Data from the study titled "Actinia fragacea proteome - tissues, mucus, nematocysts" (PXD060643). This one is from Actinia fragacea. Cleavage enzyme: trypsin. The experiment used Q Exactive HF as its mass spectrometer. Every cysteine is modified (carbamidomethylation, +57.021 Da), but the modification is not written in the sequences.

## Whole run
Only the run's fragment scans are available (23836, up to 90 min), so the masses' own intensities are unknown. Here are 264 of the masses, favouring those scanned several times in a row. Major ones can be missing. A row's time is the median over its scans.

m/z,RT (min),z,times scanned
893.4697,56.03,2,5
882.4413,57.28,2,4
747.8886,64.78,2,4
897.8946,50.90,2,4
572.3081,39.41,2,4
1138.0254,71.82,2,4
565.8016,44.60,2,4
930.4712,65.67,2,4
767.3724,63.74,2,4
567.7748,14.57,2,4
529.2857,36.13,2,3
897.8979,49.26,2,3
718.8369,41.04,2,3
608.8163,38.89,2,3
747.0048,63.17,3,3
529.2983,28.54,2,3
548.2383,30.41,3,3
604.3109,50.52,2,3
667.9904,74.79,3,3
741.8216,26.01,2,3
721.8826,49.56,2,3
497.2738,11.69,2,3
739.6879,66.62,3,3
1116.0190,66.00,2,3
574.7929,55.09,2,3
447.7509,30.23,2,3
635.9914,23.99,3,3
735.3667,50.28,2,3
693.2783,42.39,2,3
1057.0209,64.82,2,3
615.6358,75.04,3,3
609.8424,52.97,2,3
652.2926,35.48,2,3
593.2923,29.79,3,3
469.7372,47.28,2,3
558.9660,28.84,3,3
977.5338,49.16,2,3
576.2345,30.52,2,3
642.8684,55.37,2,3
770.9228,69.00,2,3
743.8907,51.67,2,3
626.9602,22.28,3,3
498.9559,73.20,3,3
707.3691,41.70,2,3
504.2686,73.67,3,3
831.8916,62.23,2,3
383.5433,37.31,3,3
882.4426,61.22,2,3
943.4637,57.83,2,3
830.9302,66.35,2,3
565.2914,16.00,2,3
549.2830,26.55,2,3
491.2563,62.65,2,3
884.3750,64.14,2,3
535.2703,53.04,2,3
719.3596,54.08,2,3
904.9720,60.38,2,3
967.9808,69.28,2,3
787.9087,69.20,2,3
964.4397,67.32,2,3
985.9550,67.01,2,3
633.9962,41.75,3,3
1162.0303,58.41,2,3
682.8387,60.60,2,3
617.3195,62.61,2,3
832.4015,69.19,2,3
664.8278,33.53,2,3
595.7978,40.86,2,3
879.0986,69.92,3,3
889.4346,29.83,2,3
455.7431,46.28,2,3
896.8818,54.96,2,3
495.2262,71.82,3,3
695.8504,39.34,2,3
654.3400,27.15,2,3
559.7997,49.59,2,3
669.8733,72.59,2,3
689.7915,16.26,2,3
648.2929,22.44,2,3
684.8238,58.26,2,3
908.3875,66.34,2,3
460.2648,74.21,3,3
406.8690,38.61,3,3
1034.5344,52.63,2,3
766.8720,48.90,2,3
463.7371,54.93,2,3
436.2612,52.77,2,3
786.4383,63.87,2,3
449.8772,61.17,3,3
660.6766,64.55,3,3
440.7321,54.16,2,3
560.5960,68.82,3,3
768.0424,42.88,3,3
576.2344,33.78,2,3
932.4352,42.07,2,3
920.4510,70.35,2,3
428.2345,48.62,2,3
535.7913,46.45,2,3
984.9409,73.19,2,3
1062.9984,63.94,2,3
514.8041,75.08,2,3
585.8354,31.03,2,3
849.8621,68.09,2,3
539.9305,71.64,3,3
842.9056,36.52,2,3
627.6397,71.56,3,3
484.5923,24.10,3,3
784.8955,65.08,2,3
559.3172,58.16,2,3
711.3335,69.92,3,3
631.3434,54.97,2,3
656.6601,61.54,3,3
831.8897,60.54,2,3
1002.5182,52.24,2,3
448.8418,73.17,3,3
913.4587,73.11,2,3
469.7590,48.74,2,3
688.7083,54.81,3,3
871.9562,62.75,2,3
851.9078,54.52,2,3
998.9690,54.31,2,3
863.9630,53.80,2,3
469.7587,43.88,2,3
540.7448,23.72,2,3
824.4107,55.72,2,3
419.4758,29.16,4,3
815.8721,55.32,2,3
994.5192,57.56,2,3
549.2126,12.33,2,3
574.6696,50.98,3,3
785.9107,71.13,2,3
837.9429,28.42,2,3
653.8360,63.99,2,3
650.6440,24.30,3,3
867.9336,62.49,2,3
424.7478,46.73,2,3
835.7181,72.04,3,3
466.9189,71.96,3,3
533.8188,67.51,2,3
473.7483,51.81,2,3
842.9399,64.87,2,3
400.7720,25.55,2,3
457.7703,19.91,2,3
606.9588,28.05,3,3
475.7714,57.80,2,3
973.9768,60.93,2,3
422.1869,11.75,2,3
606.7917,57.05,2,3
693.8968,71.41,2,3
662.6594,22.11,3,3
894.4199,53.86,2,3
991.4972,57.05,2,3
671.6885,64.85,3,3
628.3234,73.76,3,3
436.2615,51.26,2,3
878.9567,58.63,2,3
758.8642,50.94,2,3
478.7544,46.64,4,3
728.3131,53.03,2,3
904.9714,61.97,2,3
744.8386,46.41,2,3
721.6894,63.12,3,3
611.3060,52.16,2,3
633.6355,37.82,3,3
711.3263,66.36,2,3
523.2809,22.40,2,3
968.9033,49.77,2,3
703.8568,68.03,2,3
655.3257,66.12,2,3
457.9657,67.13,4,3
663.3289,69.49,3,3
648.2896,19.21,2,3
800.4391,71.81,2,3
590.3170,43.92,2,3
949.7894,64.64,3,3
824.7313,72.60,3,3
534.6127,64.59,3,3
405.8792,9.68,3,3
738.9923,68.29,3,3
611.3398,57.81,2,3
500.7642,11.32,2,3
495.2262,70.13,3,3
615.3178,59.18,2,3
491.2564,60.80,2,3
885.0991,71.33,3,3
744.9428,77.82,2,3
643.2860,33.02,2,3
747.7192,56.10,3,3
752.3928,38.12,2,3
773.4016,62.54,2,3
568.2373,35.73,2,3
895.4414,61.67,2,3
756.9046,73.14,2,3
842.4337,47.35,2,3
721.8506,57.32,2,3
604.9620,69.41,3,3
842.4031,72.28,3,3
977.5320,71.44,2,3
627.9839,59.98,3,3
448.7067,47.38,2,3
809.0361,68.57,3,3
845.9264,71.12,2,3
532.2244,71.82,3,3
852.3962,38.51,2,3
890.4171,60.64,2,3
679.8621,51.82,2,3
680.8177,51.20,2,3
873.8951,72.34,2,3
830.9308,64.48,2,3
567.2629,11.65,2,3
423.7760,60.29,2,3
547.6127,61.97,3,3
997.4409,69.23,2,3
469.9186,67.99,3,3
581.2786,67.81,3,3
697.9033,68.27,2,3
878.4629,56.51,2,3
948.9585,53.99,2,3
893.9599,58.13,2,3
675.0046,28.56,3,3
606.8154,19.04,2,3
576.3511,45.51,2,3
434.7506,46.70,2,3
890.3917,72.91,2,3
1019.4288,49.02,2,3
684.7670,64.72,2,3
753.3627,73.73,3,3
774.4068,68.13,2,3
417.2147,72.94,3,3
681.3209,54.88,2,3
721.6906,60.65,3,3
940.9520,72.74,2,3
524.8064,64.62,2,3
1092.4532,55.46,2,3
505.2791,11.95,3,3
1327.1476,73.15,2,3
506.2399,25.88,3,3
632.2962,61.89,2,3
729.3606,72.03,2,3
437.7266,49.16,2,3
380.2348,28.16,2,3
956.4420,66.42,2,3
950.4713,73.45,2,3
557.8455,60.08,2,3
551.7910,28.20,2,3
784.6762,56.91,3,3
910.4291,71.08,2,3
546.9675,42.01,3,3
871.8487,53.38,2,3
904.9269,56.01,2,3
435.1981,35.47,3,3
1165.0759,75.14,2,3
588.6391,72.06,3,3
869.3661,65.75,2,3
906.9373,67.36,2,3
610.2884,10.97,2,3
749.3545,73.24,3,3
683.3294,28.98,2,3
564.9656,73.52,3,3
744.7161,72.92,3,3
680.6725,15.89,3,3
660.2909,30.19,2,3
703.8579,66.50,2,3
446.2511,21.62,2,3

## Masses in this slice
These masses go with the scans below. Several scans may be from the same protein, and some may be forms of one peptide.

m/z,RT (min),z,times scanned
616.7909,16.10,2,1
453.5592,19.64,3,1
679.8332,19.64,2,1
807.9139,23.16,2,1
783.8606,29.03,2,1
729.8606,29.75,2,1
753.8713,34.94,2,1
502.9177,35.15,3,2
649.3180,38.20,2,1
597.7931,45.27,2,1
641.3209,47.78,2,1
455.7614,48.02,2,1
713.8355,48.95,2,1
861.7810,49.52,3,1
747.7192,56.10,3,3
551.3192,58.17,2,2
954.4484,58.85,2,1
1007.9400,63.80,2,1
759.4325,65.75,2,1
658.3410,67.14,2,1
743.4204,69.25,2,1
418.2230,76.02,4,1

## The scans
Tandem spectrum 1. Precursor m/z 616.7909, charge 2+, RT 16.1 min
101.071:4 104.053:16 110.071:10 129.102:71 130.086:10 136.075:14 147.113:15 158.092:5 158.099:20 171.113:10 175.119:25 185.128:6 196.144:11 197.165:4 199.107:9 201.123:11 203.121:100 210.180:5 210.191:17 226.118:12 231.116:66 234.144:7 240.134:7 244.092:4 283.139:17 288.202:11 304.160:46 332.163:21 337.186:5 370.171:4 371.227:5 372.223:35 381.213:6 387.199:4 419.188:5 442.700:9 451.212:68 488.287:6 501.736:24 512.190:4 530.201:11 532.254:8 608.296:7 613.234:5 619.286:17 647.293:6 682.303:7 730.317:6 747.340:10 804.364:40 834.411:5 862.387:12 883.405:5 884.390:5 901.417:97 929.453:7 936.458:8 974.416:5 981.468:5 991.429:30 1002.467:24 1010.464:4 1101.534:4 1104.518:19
Candidate peptides:
1. MVTPGQSCPQK (0.99)
Interpreted peaks: imm. Q at 101.071, imm. M at 104.053, y1-H2O at 129.102, y1-NH3 at 130.086, y1 at 147.113, internal-TP-CO at 171.113, internal-TP at 199.107, internal-VT at 201.123, a2 at 203.121, internal-PQ at 226.118, b2 at 231.116, internal-PGQ at 283.139, b3 at 332.163, internal-PGQS at 370.171, y3 at 372.223, y8-NH3 2+ at 442.700, y8 2+ at 451.212, y9 2+ at 501.736, internal-PGQSC at 530.201, y4 at 532.254, y5 at 619.286, y6-NH3 at 730.317, y6 at 747.340, y7 at 804.364, y8-H2O at 883.405, y8-NH3 at 884.390, y8 at 901.417, y9 at 1002.467, y10 at 1101.534

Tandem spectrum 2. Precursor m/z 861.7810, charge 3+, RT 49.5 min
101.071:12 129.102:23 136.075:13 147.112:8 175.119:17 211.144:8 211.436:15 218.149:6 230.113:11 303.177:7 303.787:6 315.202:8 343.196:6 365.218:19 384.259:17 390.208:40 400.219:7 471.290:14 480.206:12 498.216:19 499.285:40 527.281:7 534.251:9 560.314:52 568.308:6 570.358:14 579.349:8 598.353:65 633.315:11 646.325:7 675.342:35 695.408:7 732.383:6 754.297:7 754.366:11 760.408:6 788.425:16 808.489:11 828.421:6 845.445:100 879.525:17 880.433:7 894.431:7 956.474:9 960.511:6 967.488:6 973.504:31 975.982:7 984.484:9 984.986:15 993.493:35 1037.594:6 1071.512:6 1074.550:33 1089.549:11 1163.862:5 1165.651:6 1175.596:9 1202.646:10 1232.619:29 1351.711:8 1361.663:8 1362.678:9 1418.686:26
Candidate peptides:
1. VDKGVVPLAGTQGEGTTQGLDGLSQR (0.99)
Interpreted peaks: imm. Q at 101.071, y1 at 175.119, internal-PL at 211.144, internal-TQ at 230.113, y2 at 303.177, a3 at 315.202, b3 at 343.196, internal-KGVV at 384.259, y3 at 390.208, b4 at 400.219, a5 at 471.290, b5 at 499.285, y5 at 560.314, internal-PLAGTQ at 568.308, a6 at 570.358, b6 at 598.353, y6 at 675.342, b7 at 695.408, y7 at 788.425, b8 at 808.489, y8-NH3 at 828.421, y8 at 845.445, b9 at 879.525, y9-NH3 at 956.474, y9 at 973.504, y20-H2O 2+ at 984.484, y20-NH3 2+ at 984.986, y20 2+ at 993.493, b11 at 1037.594, y10 at 1074.550, b12 at 1165.651, y11 at 1175.596, y12 at 1232.619, b14 at 1351.711, y13 at 1361.663, y13 isotope at 1362.678, y14 at 1418.686

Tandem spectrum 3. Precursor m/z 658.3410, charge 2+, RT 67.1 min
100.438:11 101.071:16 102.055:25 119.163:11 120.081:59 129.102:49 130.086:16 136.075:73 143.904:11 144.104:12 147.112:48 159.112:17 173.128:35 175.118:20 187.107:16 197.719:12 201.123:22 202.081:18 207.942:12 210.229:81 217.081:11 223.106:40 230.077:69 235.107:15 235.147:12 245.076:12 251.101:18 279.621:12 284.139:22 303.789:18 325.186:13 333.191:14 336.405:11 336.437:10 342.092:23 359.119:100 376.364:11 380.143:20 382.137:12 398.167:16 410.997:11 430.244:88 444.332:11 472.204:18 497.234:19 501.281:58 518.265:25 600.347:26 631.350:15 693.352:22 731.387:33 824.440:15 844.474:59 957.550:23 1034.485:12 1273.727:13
Candidate peptides:
1. NDEILMVAPWK (0.99)
Interpreted peaks: imm. E at 102.055, y1-H2O at 129.102, y1-NH3 at 130.086, y1 at 147.112, a2 at 202.081, internal-DE-CO at 217.081, b2 at 230.077, internal-DE at 245.076, internal-PW at 284.139, y2 at 333.191, b3-NH3 at 342.092, b3 at 359.119, y3 at 430.244, b4 at 472.204, y4 at 501.281, y5 at 600.347, y6 at 731.387, y7 at 844.474, y8 at 957.550

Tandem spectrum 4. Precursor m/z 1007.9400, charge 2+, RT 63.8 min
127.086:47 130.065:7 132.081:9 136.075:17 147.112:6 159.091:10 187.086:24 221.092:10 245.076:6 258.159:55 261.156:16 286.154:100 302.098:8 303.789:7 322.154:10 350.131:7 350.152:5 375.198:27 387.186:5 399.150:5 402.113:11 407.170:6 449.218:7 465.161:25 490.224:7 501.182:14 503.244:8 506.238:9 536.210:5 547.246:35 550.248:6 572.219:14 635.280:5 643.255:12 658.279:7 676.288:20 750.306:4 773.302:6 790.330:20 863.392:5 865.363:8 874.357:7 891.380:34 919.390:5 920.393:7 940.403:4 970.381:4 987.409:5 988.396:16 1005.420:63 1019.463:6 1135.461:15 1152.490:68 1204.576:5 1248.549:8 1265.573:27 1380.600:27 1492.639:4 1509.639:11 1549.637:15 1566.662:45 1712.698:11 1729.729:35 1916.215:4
Candidate peptides:
1. VWYGEDLFNTNEGDNGGK (0.99)
Interpreted peaks: imm. Y at 136.075, y1 at 147.112, imm. W at 159.091, internal-YG at 221.092, internal-ED at 245.076, a2 at 258.159, y3 at 261.156, b2 at 286.154, internal-GED at 302.098, internal-YGE at 350.131, y4 at 375.198, internal-WYG at 407.170, b3 at 449.218, internal-YGED at 465.161, y5 at 490.224, b4 at 506.238, internal-WYGE at 536.210, y6 at 547.246, b5 at 635.280, y7-H2O at 658.279, y7 at 676.288, b6 at 750.306, y8-NH3 at 773.302, y8 at 790.330, b7 at 863.392, y16 2+ at 865.363, y9-NH3 at 874.357, y9 at 891.380, y10-H2O at 987.409, y10-NH3 at 988.396, y10 at 1005.420, y11-NH3 at 1135.461, y11 at 1152.490, y12-NH3 at 1248.549, y12 at 1265.573, y13 at 1380.600, y14 at 1509.639, y15-NH3 at 1549.637, y15 at 1566.662, y16-NH3 at 1712.698, y16 at 1729.729

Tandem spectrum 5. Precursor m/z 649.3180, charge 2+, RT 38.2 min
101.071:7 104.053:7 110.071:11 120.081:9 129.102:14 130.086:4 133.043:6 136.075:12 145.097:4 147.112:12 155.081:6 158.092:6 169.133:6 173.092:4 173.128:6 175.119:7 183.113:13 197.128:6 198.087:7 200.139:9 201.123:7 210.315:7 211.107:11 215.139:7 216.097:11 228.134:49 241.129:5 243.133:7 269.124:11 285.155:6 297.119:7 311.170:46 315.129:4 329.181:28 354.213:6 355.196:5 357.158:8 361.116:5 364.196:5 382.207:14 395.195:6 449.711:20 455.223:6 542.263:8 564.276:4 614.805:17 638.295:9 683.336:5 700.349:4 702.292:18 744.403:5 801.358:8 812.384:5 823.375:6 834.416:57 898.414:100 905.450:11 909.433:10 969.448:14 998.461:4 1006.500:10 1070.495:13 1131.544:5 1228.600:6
Candidate peptides:
1. LNTAPVCFM[+15.9949]TK (0.99)
Interpreted peaks: imm. M at 104.053, imm. F at 120.081, y1-H2O at 129.102, y1-NH3 at 130.086, imm. C(cam) at 133.043, internal-TA-CO at 145.097, y1 at 147.112, internal-TA-H2O at 155.081, internal-PV-CO at 169.133, internal-TA at 173.092, internal-PV at 197.128, internal-NT-H2O at 198.087, a2 at 200.139, b2-NH3 at 211.107, internal-NT at 216.097, b2 at 228.134, b3-H2O at 311.170, b3 at 329.181, internal-PVC at 357.158, b4-H2O at 382.207, y3 at 395.195, y7 2+ at 449.711, y4 at 542.263, y5-CH4SO at 638.295, y5 at 702.292, y6 at 801.358, y7-CH4SO at 834.416, y7 at 898.414, y8-CH4SO at 905.450, y8 at 969.448, y9-CH4SO at 1006.500, y9 at 1070.495

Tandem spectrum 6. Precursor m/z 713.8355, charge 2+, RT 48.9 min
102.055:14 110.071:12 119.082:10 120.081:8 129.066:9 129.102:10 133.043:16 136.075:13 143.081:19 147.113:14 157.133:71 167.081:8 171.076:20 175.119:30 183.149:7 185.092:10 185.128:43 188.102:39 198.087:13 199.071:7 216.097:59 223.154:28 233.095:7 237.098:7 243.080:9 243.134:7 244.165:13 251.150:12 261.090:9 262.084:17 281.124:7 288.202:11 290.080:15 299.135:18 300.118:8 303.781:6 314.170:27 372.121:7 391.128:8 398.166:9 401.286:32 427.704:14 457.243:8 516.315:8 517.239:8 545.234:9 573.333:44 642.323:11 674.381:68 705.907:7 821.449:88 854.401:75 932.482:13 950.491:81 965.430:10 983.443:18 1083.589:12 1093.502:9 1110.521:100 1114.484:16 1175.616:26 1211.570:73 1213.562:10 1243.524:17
Candidate peptides:
1. NTTCEFTGDILR (0.99)
Interpreted peaks: imm. E at 102.055, imm. F at 120.081, imm. C(cam) at 133.043, y1 at 175.119, a2 at 188.102, b2-H2O at 198.087, b2-NH3 at 199.071, b2 at 216.097, internal-TC at 262.084, y2 at 288.202, internal-CE at 290.080, b3-H2O at 299.135, b3-NH3 at 300.118, internal-TCE at 391.128, y3 at 401.286, y4 at 516.315, y5 at 573.333, y6 at 674.381, y7 at 821.449, y8-H2O at 932.482, y8 at 950.491, y9-NH3 at 1093.502, y9 at 1110.521, y10 at 1211.570
Probable co-eluting peptide: AIEMEPDNAFYK, 2+, precursor 714.33. Ions: y1 at 147.113, b2 at 185.128, b3 at 314.170, y3 at 457.243, y5 at 642.323, y7 at 854.401, y8 at 983.443, y9 at 1114.484, y10 at 1243.524

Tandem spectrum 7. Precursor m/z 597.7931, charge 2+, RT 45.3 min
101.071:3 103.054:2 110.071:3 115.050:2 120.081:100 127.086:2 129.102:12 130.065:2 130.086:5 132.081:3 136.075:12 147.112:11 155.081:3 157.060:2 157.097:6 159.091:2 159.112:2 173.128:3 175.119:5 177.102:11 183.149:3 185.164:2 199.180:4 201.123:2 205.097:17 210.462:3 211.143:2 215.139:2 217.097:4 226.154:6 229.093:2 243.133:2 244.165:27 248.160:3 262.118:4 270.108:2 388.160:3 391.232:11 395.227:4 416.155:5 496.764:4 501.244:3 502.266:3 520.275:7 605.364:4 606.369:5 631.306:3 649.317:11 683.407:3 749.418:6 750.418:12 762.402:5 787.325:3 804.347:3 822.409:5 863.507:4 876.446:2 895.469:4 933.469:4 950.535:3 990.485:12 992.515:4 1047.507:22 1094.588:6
Candidate peptides:
1. FGGGNLEEFPK (0.99)
Interpreted peaks: internal-GG at 115.050, imm. F at 120.081, y1-H2O at 129.102, y1-NH3 at 130.086, y1 at 147.112, a2 at 177.102, b2 at 205.097, internal-LE-CO at 215.139, y2-H2O at 226.154, internal-GGN at 229.093, internal-LE at 243.133, y2 at 244.165, b3 at 262.118, y3 at 391.232, b5-NH3 at 416.155, y4-H2O at 502.266, y4 at 520.275, y5-H2O at 631.306, y5 at 649.317, y6 at 762.402, b8-NH3 at 787.325, b8 at 804.347, y7 at 876.446, y8 at 933.469, y9 at 990.485, y10 at 1047.507

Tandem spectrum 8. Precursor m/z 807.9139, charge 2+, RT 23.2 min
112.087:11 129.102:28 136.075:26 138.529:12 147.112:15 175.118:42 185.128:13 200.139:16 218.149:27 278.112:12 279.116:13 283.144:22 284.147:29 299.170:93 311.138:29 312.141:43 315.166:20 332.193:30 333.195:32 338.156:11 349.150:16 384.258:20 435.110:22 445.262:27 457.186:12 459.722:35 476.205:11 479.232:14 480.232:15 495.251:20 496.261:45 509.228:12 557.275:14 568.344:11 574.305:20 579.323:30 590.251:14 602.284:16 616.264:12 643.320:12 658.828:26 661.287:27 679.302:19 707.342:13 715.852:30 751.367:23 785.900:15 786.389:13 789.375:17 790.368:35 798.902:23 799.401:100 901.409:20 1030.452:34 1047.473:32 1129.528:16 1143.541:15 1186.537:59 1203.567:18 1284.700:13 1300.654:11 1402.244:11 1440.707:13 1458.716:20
Candidate peptides:
1. LANIGVENTEENRR (0.99)
Interpreted peaks: imm. R-NH3 at 112.087, y1 at 175.118, b2 at 185.128, b3 at 299.170, y3 at 445.262, y7 2+ at 459.722, y4-NH3 at 557.275, b6 at 568.344, y4 at 574.305, y10 2+ at 602.284, y11 2+ at 658.828, y12-NH3 2+ at 707.342, y12 2+ at 715.852, y13 2+ at 751.367, y6-H2O at 786.389, precursor-H2O 2+ at 798.902, precursor-NH3 2+ at 799.401, y7-NH3 at 901.409, y8-NH3 at 1030.452, y8 at 1047.473, y9-NH3 at 1129.528, y10-NH3 at 1186.537, y10 at 1203.567, b13 at 1440.707

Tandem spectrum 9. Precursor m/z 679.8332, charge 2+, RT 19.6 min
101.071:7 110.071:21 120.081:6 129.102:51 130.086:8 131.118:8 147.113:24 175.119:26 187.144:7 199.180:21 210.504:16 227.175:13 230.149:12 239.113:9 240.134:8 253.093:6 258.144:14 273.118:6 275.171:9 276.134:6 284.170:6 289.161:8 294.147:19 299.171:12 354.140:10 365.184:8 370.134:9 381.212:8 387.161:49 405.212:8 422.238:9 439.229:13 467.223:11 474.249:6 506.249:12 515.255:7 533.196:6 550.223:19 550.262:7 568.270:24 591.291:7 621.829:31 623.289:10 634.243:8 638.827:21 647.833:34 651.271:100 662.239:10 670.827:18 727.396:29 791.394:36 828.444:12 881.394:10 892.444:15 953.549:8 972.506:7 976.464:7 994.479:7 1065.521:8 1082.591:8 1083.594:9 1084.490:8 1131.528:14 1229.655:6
Candidate peptides:
1. ITDHTPSELAM[+15.9949]K (0.99)
Interpreted peaks: imm. H at 110.071, y1-H2O at 129.102, y1-NH3 at 130.086, y1 at 147.113, a2 at 187.144, y2-CH4SO at 230.149, y2-H2O at 276.134, y2 at 294.147, internal-TDH at 354.140, y3 at 365.184, a4 at 439.229, b4 at 467.223, y9-H2O 2+ at 506.249, y9 2+ at 515.255, b5-H2O at 550.262, b5 at 568.270, y11-CH4SO 2+ at 591.291, y11 2+ at 623.289, precursor-CH4SO 2+ at 647.833, precursor-H2O 2+ at 670.827, y7-CH4SO at 727.396, y7 at 791.394, y8-CH4SO at 828.444, b8 at 881.394, y8 at 892.444, b9-H2O at 976.464, b9 at 994.479, b10 at 1065.521

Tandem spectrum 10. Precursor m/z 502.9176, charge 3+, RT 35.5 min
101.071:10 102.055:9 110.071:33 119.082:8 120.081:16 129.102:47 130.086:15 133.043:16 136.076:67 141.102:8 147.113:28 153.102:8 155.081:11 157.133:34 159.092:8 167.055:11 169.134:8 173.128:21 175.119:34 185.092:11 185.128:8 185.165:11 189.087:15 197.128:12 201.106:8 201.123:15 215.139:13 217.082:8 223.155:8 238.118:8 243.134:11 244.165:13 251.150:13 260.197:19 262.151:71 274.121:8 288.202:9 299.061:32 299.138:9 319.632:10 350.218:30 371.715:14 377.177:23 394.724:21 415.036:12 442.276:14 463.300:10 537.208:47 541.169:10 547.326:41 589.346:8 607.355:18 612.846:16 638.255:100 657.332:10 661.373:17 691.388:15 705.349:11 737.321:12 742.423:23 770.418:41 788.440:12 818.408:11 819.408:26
Candidate peptides:
1. LVHLSGYVTCDSR (0.99)
Interpreted peaks: imm. H at 110.071, imm. C(cam) at 133.043, imm. Y at 136.076, internal-LS-CO at 173.128, y1 at 175.119, a2 at 185.165, internal-LS at 201.123, internal-HL-CO at 223.155, internal-HL at 251.150, y2 at 262.151, y5 2+ at 319.632, b3 at 350.218, y3 at 377.177, b4 at 463.300, y4 at 537.208, b6-H2O at 589.346, b6 at 607.355, y5 at 638.255, y6 at 737.321, a7 at 742.423, b7 at 770.418

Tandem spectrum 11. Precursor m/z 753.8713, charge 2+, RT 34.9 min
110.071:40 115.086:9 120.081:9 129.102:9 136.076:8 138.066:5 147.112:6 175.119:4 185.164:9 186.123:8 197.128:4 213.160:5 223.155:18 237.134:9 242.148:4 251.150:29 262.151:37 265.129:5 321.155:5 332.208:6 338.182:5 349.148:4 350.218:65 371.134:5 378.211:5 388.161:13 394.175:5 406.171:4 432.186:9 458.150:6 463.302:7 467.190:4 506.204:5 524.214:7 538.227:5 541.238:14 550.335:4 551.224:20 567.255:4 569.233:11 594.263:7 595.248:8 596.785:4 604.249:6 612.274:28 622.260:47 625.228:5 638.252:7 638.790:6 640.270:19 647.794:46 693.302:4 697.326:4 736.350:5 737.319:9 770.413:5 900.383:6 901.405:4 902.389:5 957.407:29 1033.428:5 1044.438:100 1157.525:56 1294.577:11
Same neutral mass as scan 10, at another charge. Recurring here: that scan's b3, b4, b7, y1, y2, y5 and y6.
Candidate peptides:
1. LVHLSGYVTCDSR (0.99)
Interpreted peaks: imm. H at 110.071, imm. Y at 136.076, y1 at 175.119, a2 at 185.164, b2 at 213.160, internal-HL-CO at 223.155, internal-VH at 237.134, internal-HL at 251.150, y2 at 262.151, b3-H2O at 332.208, internal-HLS at 338.182, b3 at 350.218, b4 at 463.302, internal-YVTC at 524.214, b5 at 550.335, y5 at 638.252, y11-H2O 2+ at 638.790, y11 2+ at 647.794, y12 2+ at 697.326, y6 at 737.319, b7 at 770.413, y7 at 900.383, y8 at 957.407, y9 at 1044.438, y10 at 1157.525, y11 at 1294.577

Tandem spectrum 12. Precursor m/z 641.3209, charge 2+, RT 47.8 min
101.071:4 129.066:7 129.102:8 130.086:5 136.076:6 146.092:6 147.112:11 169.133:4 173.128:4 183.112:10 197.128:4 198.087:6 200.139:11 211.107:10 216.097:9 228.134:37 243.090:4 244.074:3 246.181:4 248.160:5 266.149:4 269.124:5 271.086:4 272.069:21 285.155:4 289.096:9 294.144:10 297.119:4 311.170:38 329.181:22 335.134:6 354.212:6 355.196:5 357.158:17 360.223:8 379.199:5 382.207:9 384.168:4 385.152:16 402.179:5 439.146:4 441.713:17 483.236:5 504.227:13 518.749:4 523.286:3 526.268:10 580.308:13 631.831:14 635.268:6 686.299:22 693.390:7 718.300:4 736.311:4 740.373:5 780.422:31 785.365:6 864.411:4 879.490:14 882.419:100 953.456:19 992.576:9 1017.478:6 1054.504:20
Against scan 5, the neutral mass is about 15.99 Da lighter. Recurring here: scan 5's b2, b3 and y1. Moved by the same mass: that scan's y3 to 379.199, y4 to 526.268, y5 to 686.299, y6 to 785.365, y7 to 882.419.
Candidate peptides:
1. LNTAPVCFMTK (0.99)
Interpreted peaks: y1-H2O at 129.102, y1-NH3 at 130.086, y1 at 147.112, internal-PV-CO at 169.133, internal-PV at 197.128, internal-NT-H2O at 198.087, a2 at 200.139, b2-NH3 at 211.107, internal-NT at 216.097, b2 at 228.134, y2 at 248.160, b3-H2O at 311.170, b3 at 329.181, internal-PVC at 357.158, y3 at 379.199, b4-H2O at 382.207, internal-CFM at 439.146, y7 2+ at 441.713, internal-PVCF at 504.227, y9-H2O 2+ at 518.749, y4 at 526.268, internal-PVCFM at 635.268, y5 at 686.299, internal-PVCFMT at 736.311, y6 at 785.365, y7-H2O at 864.411, y7 at 882.419, y8 at 953.456, y9 at 1054.504
Probable co-eluting peptide: QCLVSLGYNVK, 2+, precursor 640.84. Ions: y2 at 246.181, b2 at 289.096, y3 at 360.223, b3 at 402.179, y4 at 523.286, y5 at 580.308, y6 at 693.390, y7 at 780.422, y8 at 879.490, y9 at 992.576

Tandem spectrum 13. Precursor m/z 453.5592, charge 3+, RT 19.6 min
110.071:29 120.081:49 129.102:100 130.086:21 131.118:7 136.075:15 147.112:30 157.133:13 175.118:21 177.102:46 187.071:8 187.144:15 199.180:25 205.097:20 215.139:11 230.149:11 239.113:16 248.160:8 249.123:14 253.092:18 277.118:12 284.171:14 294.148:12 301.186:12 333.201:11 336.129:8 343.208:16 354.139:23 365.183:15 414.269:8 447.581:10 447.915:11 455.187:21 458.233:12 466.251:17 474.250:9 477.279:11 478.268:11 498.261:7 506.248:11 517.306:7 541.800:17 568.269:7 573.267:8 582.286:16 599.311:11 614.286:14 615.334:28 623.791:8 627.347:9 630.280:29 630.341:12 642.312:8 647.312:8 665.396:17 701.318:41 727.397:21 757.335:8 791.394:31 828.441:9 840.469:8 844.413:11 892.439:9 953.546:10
The same neutral mass as scan 9, in a different charge state and at about the same time. Shared peaks include scan 9's b5, y1, y2, y3, y7 and y8.
Candidate peptides:
1. ITDHTPSELAM[+15.9949]K (0.99)
Interpreted peaks: imm. H at 110.071, y1-H2O at 129.102, y1-NH3 at 130.086, y1 at 147.112, a2 at 187.144, b2 at 215.139, y2-CH4SO at 230.149, y2-NH3 at 277.118, y2 at 294.148, y3-CH4SO at 301.186, internal-TDH-H2O at 336.129, internal-TDH at 354.139, y3 at 365.183, y4-CH4SO at 414.269, internal-TDHT at 455.187, y4 at 478.268, y9-H2O 2+ at 506.248, b5 at 568.269, y11-H2O 2+ at 614.286, y6-CH4SO at 630.341, b6-H2O at 647.312, y7-CH4SO at 727.397, y7 at 791.394, y8-CH4SO at 828.441, y8 at 892.439

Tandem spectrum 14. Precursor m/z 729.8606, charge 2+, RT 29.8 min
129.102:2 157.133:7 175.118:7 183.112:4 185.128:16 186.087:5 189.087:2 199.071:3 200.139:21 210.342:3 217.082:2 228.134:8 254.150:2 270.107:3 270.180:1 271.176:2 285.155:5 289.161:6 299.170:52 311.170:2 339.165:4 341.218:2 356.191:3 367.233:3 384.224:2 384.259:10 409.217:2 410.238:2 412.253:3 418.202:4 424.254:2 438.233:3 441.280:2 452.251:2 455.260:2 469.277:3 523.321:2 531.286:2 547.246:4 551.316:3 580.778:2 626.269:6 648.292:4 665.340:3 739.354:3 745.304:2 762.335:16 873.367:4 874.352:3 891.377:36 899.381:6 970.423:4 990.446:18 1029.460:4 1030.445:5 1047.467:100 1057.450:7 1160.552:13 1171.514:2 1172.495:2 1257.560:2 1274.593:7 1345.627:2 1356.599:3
Against scan 8, this peptide measures about 156.11 Da lighter. The peaks in common include scan 8's b2, b3 and y1. Shifted by that mass, divided by the ion's charge: scan 8's y3 to 289.161 (y2 here), y4 to 418.202 (y3 here), y8 to 891.377 (y7 here), y10 to 1047.467 (y9 here), y11 2+ to 580.778 (y10 2+ here).
Candidate peptides:
1. LANIGVENTEENR (0.99)
Interpreted peaks: a2 at 157.133, y1 at 175.118, b2 at 185.128, internal-AN at 186.087, internal-NI-CO at 200.139, internal-NI at 228.134, internal-IGV at 270.180, a3 at 271.176, internal-NIG at 285.155, y2 at 289.161, b3 at 299.170, internal-ANIG at 356.191, internal-NIGV at 384.224, a4 at 384.259, b4 at 412.253, y3 at 418.202, a5 at 441.280, b5-NH3 at 452.251, b5 at 469.277, y4 at 547.246, b6-NH3 at 551.316, y10 2+ at 580.778, y5 at 648.292, y6-NH3 at 745.304, y6 at 762.335, y7-H2O at 873.367, y7-NH3 at 874.352, y7 at 891.377, y8 at 990.446, y9-H2O at 1029.460, y9-NH3 at 1030.445, y9 at 1047.467, y10 at 1160.552, y11-NH3 at 1257.560, y11 at 1274.593, y12 at 1345.627

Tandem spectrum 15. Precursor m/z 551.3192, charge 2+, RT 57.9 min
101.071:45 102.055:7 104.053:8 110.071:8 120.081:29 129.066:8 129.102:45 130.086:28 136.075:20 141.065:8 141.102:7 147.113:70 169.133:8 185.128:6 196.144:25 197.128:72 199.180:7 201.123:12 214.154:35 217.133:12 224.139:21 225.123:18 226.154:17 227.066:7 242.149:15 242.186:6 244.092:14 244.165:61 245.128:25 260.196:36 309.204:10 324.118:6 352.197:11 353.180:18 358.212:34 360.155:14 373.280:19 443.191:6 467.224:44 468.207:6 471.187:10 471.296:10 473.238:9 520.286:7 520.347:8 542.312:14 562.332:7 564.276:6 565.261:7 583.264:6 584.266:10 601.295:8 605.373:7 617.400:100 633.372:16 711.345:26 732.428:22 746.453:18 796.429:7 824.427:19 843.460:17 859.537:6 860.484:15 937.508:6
Candidate peptides:
1. QLQDPFLLK (0.99)
Interpreted peaks: a1 at 101.071, imm. F at 120.081, y1-H2O at 129.102, y1-NH3 at 130.086, y1 at 147.113, a2 at 214.154, internal-PF-CO at 217.133, b2-H2O at 224.139, b2-NH3 at 225.123, b2 at 242.149, y2-H2O at 242.186, internal-QD at 244.092, internal-PF at 245.128, y2 at 260.196, y5 2+ at 309.204, b3-H2O at 352.197, b3-NH3 at 353.180, internal-PFL at 358.212, internal-DPF at 360.155, y3 at 373.280, b4-H2O at 467.224, b4-NH3 at 468.207, internal-PFLL at 471.296, internal-DPFL at 473.238, y4 at 520.347, precursor-H2O 2+ at 542.312, b5-H2O at 564.276, b5-NH3 at 565.261, y5 at 617.400, b6-H2O at 711.345, y6 at 732.428, b7-H2O at 824.427, y7-NH3 at 843.460, y7 at 860.484, b8-H2O at 937.508

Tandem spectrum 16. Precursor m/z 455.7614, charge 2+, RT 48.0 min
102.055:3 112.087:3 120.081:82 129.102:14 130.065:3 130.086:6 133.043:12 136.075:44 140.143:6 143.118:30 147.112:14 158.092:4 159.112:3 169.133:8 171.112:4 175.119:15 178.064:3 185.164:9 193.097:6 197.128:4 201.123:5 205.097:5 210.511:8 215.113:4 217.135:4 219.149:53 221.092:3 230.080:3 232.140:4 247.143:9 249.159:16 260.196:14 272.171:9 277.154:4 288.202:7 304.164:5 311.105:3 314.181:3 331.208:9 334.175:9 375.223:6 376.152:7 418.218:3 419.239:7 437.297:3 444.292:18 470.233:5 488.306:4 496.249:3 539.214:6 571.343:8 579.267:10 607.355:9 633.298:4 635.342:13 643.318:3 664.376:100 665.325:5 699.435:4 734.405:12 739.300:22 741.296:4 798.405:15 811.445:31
Candidate peptides:
1. VFGYLVGR (0.99)
Interpreted peaks: imm. R-NH3 at 112.087, imm. F at 120.081, imm. Y at 136.075, y1-NH3 at 158.092, y1 at 175.119, internal-GY-CO at 193.097, internal-FG at 205.097, y2-NH3 at 215.113, a2 at 219.149, internal-GY at 221.092, y2 at 232.140, b2 at 247.143, internal-YL-CO at 249.159, internal-YL at 277.154, b3 at 304.164, y3-NH3 at 314.181, y3 at 331.208, internal-GYL at 334.175, y4 at 444.292, y5 at 607.355, y6 at 664.376, y7 at 811.445

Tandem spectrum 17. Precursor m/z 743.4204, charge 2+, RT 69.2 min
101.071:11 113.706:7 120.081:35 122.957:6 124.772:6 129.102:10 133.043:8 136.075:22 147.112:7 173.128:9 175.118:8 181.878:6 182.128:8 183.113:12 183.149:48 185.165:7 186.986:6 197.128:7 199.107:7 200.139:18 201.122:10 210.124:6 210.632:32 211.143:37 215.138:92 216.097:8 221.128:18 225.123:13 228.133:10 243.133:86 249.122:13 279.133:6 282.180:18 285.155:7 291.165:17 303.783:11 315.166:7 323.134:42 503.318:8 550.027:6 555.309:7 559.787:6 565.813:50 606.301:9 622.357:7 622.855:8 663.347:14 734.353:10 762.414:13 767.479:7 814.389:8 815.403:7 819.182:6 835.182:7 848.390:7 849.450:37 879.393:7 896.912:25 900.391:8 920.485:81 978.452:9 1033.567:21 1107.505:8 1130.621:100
Candidate peptides:
1. EILPLASVCIVGSK (0.99)
Interpreted peaks: y1-H2O at 129.102, imm. C(cam) at 133.043, y1 at 147.112, internal-LP-CO at 183.149, internal-LP at 211.143, a2 at 215.138, b2-H2O at 225.123, b2 at 243.133, internal-PLA at 282.180, y3 at 291.165, y5 at 503.318, y11 2+ at 565.813, y12 2+ at 622.357, y12 2+ isotope at 622.855, y6 at 663.347, y7 at 762.414, y8 at 849.450, y9 at 920.485, y10 at 1033.567, y11 at 1130.621

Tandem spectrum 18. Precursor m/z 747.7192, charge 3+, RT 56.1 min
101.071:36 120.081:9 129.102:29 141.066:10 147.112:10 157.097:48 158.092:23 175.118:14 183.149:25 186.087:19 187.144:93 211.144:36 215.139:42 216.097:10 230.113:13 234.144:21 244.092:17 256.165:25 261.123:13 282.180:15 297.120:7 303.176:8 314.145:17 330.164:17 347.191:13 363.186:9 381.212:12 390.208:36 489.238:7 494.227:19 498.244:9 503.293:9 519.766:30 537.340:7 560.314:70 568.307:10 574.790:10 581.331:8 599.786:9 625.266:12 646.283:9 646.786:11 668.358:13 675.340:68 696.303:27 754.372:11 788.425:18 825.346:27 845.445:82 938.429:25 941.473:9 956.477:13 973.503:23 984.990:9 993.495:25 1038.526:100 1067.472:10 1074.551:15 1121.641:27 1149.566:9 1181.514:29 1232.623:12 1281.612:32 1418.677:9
Relative to scan 2, this peptide measures about 342.19 Da lighter. Recurring here: that scan's y6, y7, y8, y9, y10, y12, y14 and y20 2+. Shifted by that mass: scan 2's b5 to 157.097 (b2 here), b6 to 256.165 (b3 here), b9 to 537.340 (b6 here).
Candidate peptides:
1. GVVPLAGTQGEGTTQGLDGLSQR (0.99)
Interpreted peaks: imm. Q at 101.071, a2 at 129.102, b2 at 157.097, y1-NH3 at 158.092, y1 at 175.118, internal-AGT at 230.113, internal-GEG at 244.092, b3 at 256.165, internal-PLA at 282.180, y2 at 303.176, y3 at 390.208, y4 at 503.293, b6 at 537.340, y5 at 560.314, internal-PLAGTQ at 568.307, y6 at 675.340, y7 at 788.425, y8 at 845.445, y9-NH3 at 956.477, y9 at 973.503, y20-NH3 2+ at 984.990, y20 2+ at 993.495, y10 at 1074.551, y12 at 1232.623, y14 at 1418.677

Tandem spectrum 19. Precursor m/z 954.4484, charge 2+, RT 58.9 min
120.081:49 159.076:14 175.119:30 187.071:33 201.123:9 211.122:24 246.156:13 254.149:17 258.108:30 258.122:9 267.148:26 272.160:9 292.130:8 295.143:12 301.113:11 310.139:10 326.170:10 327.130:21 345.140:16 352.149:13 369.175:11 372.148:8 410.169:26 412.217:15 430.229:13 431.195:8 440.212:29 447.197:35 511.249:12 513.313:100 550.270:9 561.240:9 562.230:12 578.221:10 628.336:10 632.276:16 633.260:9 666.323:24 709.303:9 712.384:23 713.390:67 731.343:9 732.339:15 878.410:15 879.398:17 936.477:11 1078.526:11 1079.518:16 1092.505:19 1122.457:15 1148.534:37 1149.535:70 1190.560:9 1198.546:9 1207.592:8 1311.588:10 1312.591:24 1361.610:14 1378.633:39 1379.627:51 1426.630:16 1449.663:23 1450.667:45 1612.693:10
Candidate peptides:
1. GEASLAGDQSLFVANHQY selected as M+1 (0.35)
2. GEASLAGDQSLFVAN[+0.9840]HQY (0.30)
3. GEASLAGDQ[+0.9840]SLFVANHQY (0.15)
Interpreted peaks (first sequence): imm. F at 120.081, a2 at 159.076, b2 at 187.071, internal-ASL-H2O at 254.149, b3 at 258.108, internal-ASL at 272.160, y2-H2O at 292.130, internal-GDQ at 301.113, y2 at 310.139, b4-H2O at 327.130, b4 at 345.140, internal-AGDQ at 372.148, b5-H2O at 440.212, y3 at 447.197, b6-H2O at 511.249, y4 at 561.240, y5 at 632.276, y6 at 731.343, y7 at 878.410, y9 at 1078.526, y12-NH3 at 1361.610, y12 at 1378.633, y12 isotope at 1379.627, y13 at 1449.663, y13 isotope at 1450.667

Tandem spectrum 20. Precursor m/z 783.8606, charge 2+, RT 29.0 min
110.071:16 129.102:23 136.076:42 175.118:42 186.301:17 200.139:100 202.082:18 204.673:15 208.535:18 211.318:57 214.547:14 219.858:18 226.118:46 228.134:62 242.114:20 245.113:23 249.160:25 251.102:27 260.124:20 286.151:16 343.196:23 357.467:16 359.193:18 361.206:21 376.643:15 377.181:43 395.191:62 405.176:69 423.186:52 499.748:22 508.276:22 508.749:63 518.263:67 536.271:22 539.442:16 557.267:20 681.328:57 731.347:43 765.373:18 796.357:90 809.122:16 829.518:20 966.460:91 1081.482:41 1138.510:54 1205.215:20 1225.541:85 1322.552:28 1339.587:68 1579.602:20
Candidate peptides:
1. NLNSGDGIDYSQQR (0.99)
Interpreted peaks: imm. Y at 136.076, y1 at 175.118, a2 at 200.139, internal-NS at 202.082, b2 at 228.134, internal-YS at 251.102, y2-NH3 at 286.151, y4 at 518.263, y5 at 681.328, y6 at 796.357, y8 at 966.460, y9 at 1081.482, y10 at 1138.510, y11 at 1225.541, y12-NH3 at 1322.552, y12 at 1339.587

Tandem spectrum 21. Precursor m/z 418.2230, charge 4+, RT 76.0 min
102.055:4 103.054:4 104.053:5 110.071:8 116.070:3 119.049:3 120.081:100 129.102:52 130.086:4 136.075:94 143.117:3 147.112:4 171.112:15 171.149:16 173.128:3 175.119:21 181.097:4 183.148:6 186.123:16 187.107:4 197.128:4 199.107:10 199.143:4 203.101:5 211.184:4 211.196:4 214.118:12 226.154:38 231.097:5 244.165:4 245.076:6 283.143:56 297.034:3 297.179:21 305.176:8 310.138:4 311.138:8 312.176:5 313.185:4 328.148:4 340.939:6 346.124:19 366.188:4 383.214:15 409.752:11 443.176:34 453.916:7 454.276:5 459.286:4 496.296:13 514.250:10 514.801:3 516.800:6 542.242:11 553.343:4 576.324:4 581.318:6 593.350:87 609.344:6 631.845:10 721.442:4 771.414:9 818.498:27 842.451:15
Candidate peptides:
1. FYPTEDVPKPLAHR (0.99)
Interpreted peaks: imm. E at 102.055, imm. H at 110.071, imm. F at 120.081, imm. Y at 136.075, internal-PT-CO at 171.112, y1 at 175.119, internal-PT-H2O at 181.097, internal-VP at 197.128, internal-PT at 199.107, internal-TE-CO at 203.101, internal-PK at 226.154, internal-TE at 231.097, internal-ED at 245.076, a2 at 283.143, y5 2+ at 297.179, internal-PTE-H2O at 310.138, b2 at 311.138, y2 at 312.176, internal-PTE at 328.148, internal-TED at 346.124, y3-NH3 at 366.188, y3 at 383.214, y7 2+ at 409.752, internal-PTED at 443.176, y12 3+ at 453.916, y8 2+ at 459.286, y4 at 496.296, y9 2+ at 516.800, internal-PTEDV at 542.242, y5-NH3 at 576.324, y10 2+ at 581.318, y5 at 593.350, y11 2+ at 631.845, y6 at 721.442, y7 at 818.498

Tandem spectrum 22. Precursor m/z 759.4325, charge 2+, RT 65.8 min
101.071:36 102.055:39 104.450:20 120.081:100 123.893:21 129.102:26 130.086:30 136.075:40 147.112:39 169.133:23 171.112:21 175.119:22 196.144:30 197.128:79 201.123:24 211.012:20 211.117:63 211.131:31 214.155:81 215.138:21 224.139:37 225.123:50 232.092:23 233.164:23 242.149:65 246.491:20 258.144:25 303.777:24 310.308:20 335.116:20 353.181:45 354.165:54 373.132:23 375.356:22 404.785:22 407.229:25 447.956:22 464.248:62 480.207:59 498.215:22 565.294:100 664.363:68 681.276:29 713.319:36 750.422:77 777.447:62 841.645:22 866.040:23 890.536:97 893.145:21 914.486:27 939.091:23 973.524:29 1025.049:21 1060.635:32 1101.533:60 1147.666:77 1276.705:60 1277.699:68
Candidate peptides:
1. QLESGLLLVTGPYK (0.99)
Interpreted peaks: a1 at 101.071, imm. E at 102.055, y1-H2O at 129.102, y1-NH3 at 130.086, imm. Y at 136.075, y1 at 147.112, internal-GL at 171.112, internal-VT at 201.123, a2 at 214.155, b2-H2O at 224.139, b2-NH3 at 225.123, b2 at 242.149, internal-SGL at 258.144, b3-H2O at 353.181, b3-NH3 at 354.165, y3 at 407.229, y4 at 464.248, b5-NH3 at 498.215, y5 at 565.294, y6 at 664.363, precursor-H2O 2+ at 750.422, y7 at 777.447, y8 at 890.536, y10 at 1060.635, y11 at 1147.666, y12 at 1276.705, y12 isotope at 1277.699

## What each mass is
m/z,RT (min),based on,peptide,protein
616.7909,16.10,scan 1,MVTPGQSCPQK,Fructose-bisphosphate aldolase (A0A6P8H7K2)
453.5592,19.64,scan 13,ITDHTPSELAM[+15.9949]K,Fructose-bisphosphate aldolase (A0A6P8H7K2)
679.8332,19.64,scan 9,ITDHTPSELAM[+15.9949]K,Fructose-bisphosphate aldolase (A0A6P8H7K2)
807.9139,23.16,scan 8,LANIGVENTEENRR,Fructose-bisphosphate aldolase (A0A6P8H7K2)
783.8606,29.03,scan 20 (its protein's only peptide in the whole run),NLNSGDGIDYSQQR,Parkin coregulated gene protein homolog (A0A6P8IRP8) (rests on one peptide)
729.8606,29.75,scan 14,LANIGVENTEENR,Fructose-bisphosphate aldolase (A0A6P8H7K2)
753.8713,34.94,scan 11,LVHLSGYVTCDSR,Uncharacterized protein LOC116294986 (A0A6P8HTI4)
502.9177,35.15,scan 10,LVHLSGYVTCDSR,Uncharacterized protein LOC116294986 (A0A6P8HTI4)
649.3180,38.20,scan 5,LNTAPVCFM[+15.9949]TK,Uncharacterized protein LOC116294986 (A0A6P8HTI4)
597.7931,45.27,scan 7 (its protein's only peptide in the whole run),FGGGNLEEFPK,"ATP synthase-coupling factor 6, mitochondrial-like (A0A6P8HWS3) (rests on one peptide)"
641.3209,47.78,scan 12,LNTAPVCFMTK,Uncharacterized protein LOC116294986 (A0A6P8HTI4)
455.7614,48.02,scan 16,VFGYLVGR,Voltage-dependent calcium channel subunit alpha-2/delta-3-like isoform X1 (A0A6P8JAI6)
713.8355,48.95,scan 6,NTTCEFTGDILR,Vacuolar proton pump subunit B (A0A6P8I146)
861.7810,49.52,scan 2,VDKGVVPLAGTQGEGTTQGLDGLSQR,Fructose-bisphosphate aldolase (A0A6P8H7K2)
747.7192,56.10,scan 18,GVVPLAGTQGEGTTQGLDGLSQR,Fructose-bisphosphate aldolase (A0A6P8H7K2)
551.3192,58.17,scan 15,QLQDPFLLK,Guanine nucleotide-binding protein subunit gamma (A0A6P8JEE8)
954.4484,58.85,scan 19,GEASLAGDQSLFVANHQY selected as M+1 (only a guess),"Fructose-bisphosphate aldolase (A0A6P8H7K2), if the peptide is right"
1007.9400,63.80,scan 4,VWYGEDLFNTNEGDNGGK,Uncharacterized protein LOC116294986 (A0A6P8HTI4)
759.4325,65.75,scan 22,QLESGLLLVTGPYK,Large ribosomal subunit protein eL6 (A0A6P8HF32)
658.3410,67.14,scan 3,NDEILMVAPWK,Voltage-dependent calcium channel subunit alpha-2/delta-3-like isoform X1 (A0A6P8JAI6)
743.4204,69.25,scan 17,EILPLASVCIVGSK,Uncharacterized protein LOC116295926 (A0A6P8I4M2)
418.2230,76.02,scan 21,FYPTEDVPKPLAHR,Large ribosomal subunit protein eL6 (A0A6P8HF32)

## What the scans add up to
- Scans 1, 2, 8, 9, 13, 14 and 18: 6 peptides of Fructose-bisphosphate aldolase (LOC116288771, A0A6P8H7K2, Actinia tenebrosa). These scans cover residues 41-54, 106-131, 151-162 and 230-240 of its 359 residues. Scan 19 may belong here too.
- Scans 3 and 16: 2 peptides of Voltage-dependent calcium channel subunit alpha-2/delta-3-like isoform X1 (LOC116307683, A0A6P8JAI6, Actinia tenebrosa). These scans cover residues 390-397 and 649-659 of its 1079 residues.
- Scans 4, 5, 10, 11 and 12: 3 peptides of Uncharacterized protein LOC116294986 (LOC116294986, A0A6P8HTI4, Actinia tenebrosa). These scans cover residues 33-43, 63-75 and 160-177 of its 187 residues.
- Scans 21 and 22: 2 peptides of Large ribosomal subunit protein eL6 (LOC116291922, A0A6P8HF32, Actinia tenebrosa). These scans cover residues 72-85 and 120-133 of its 239 residues.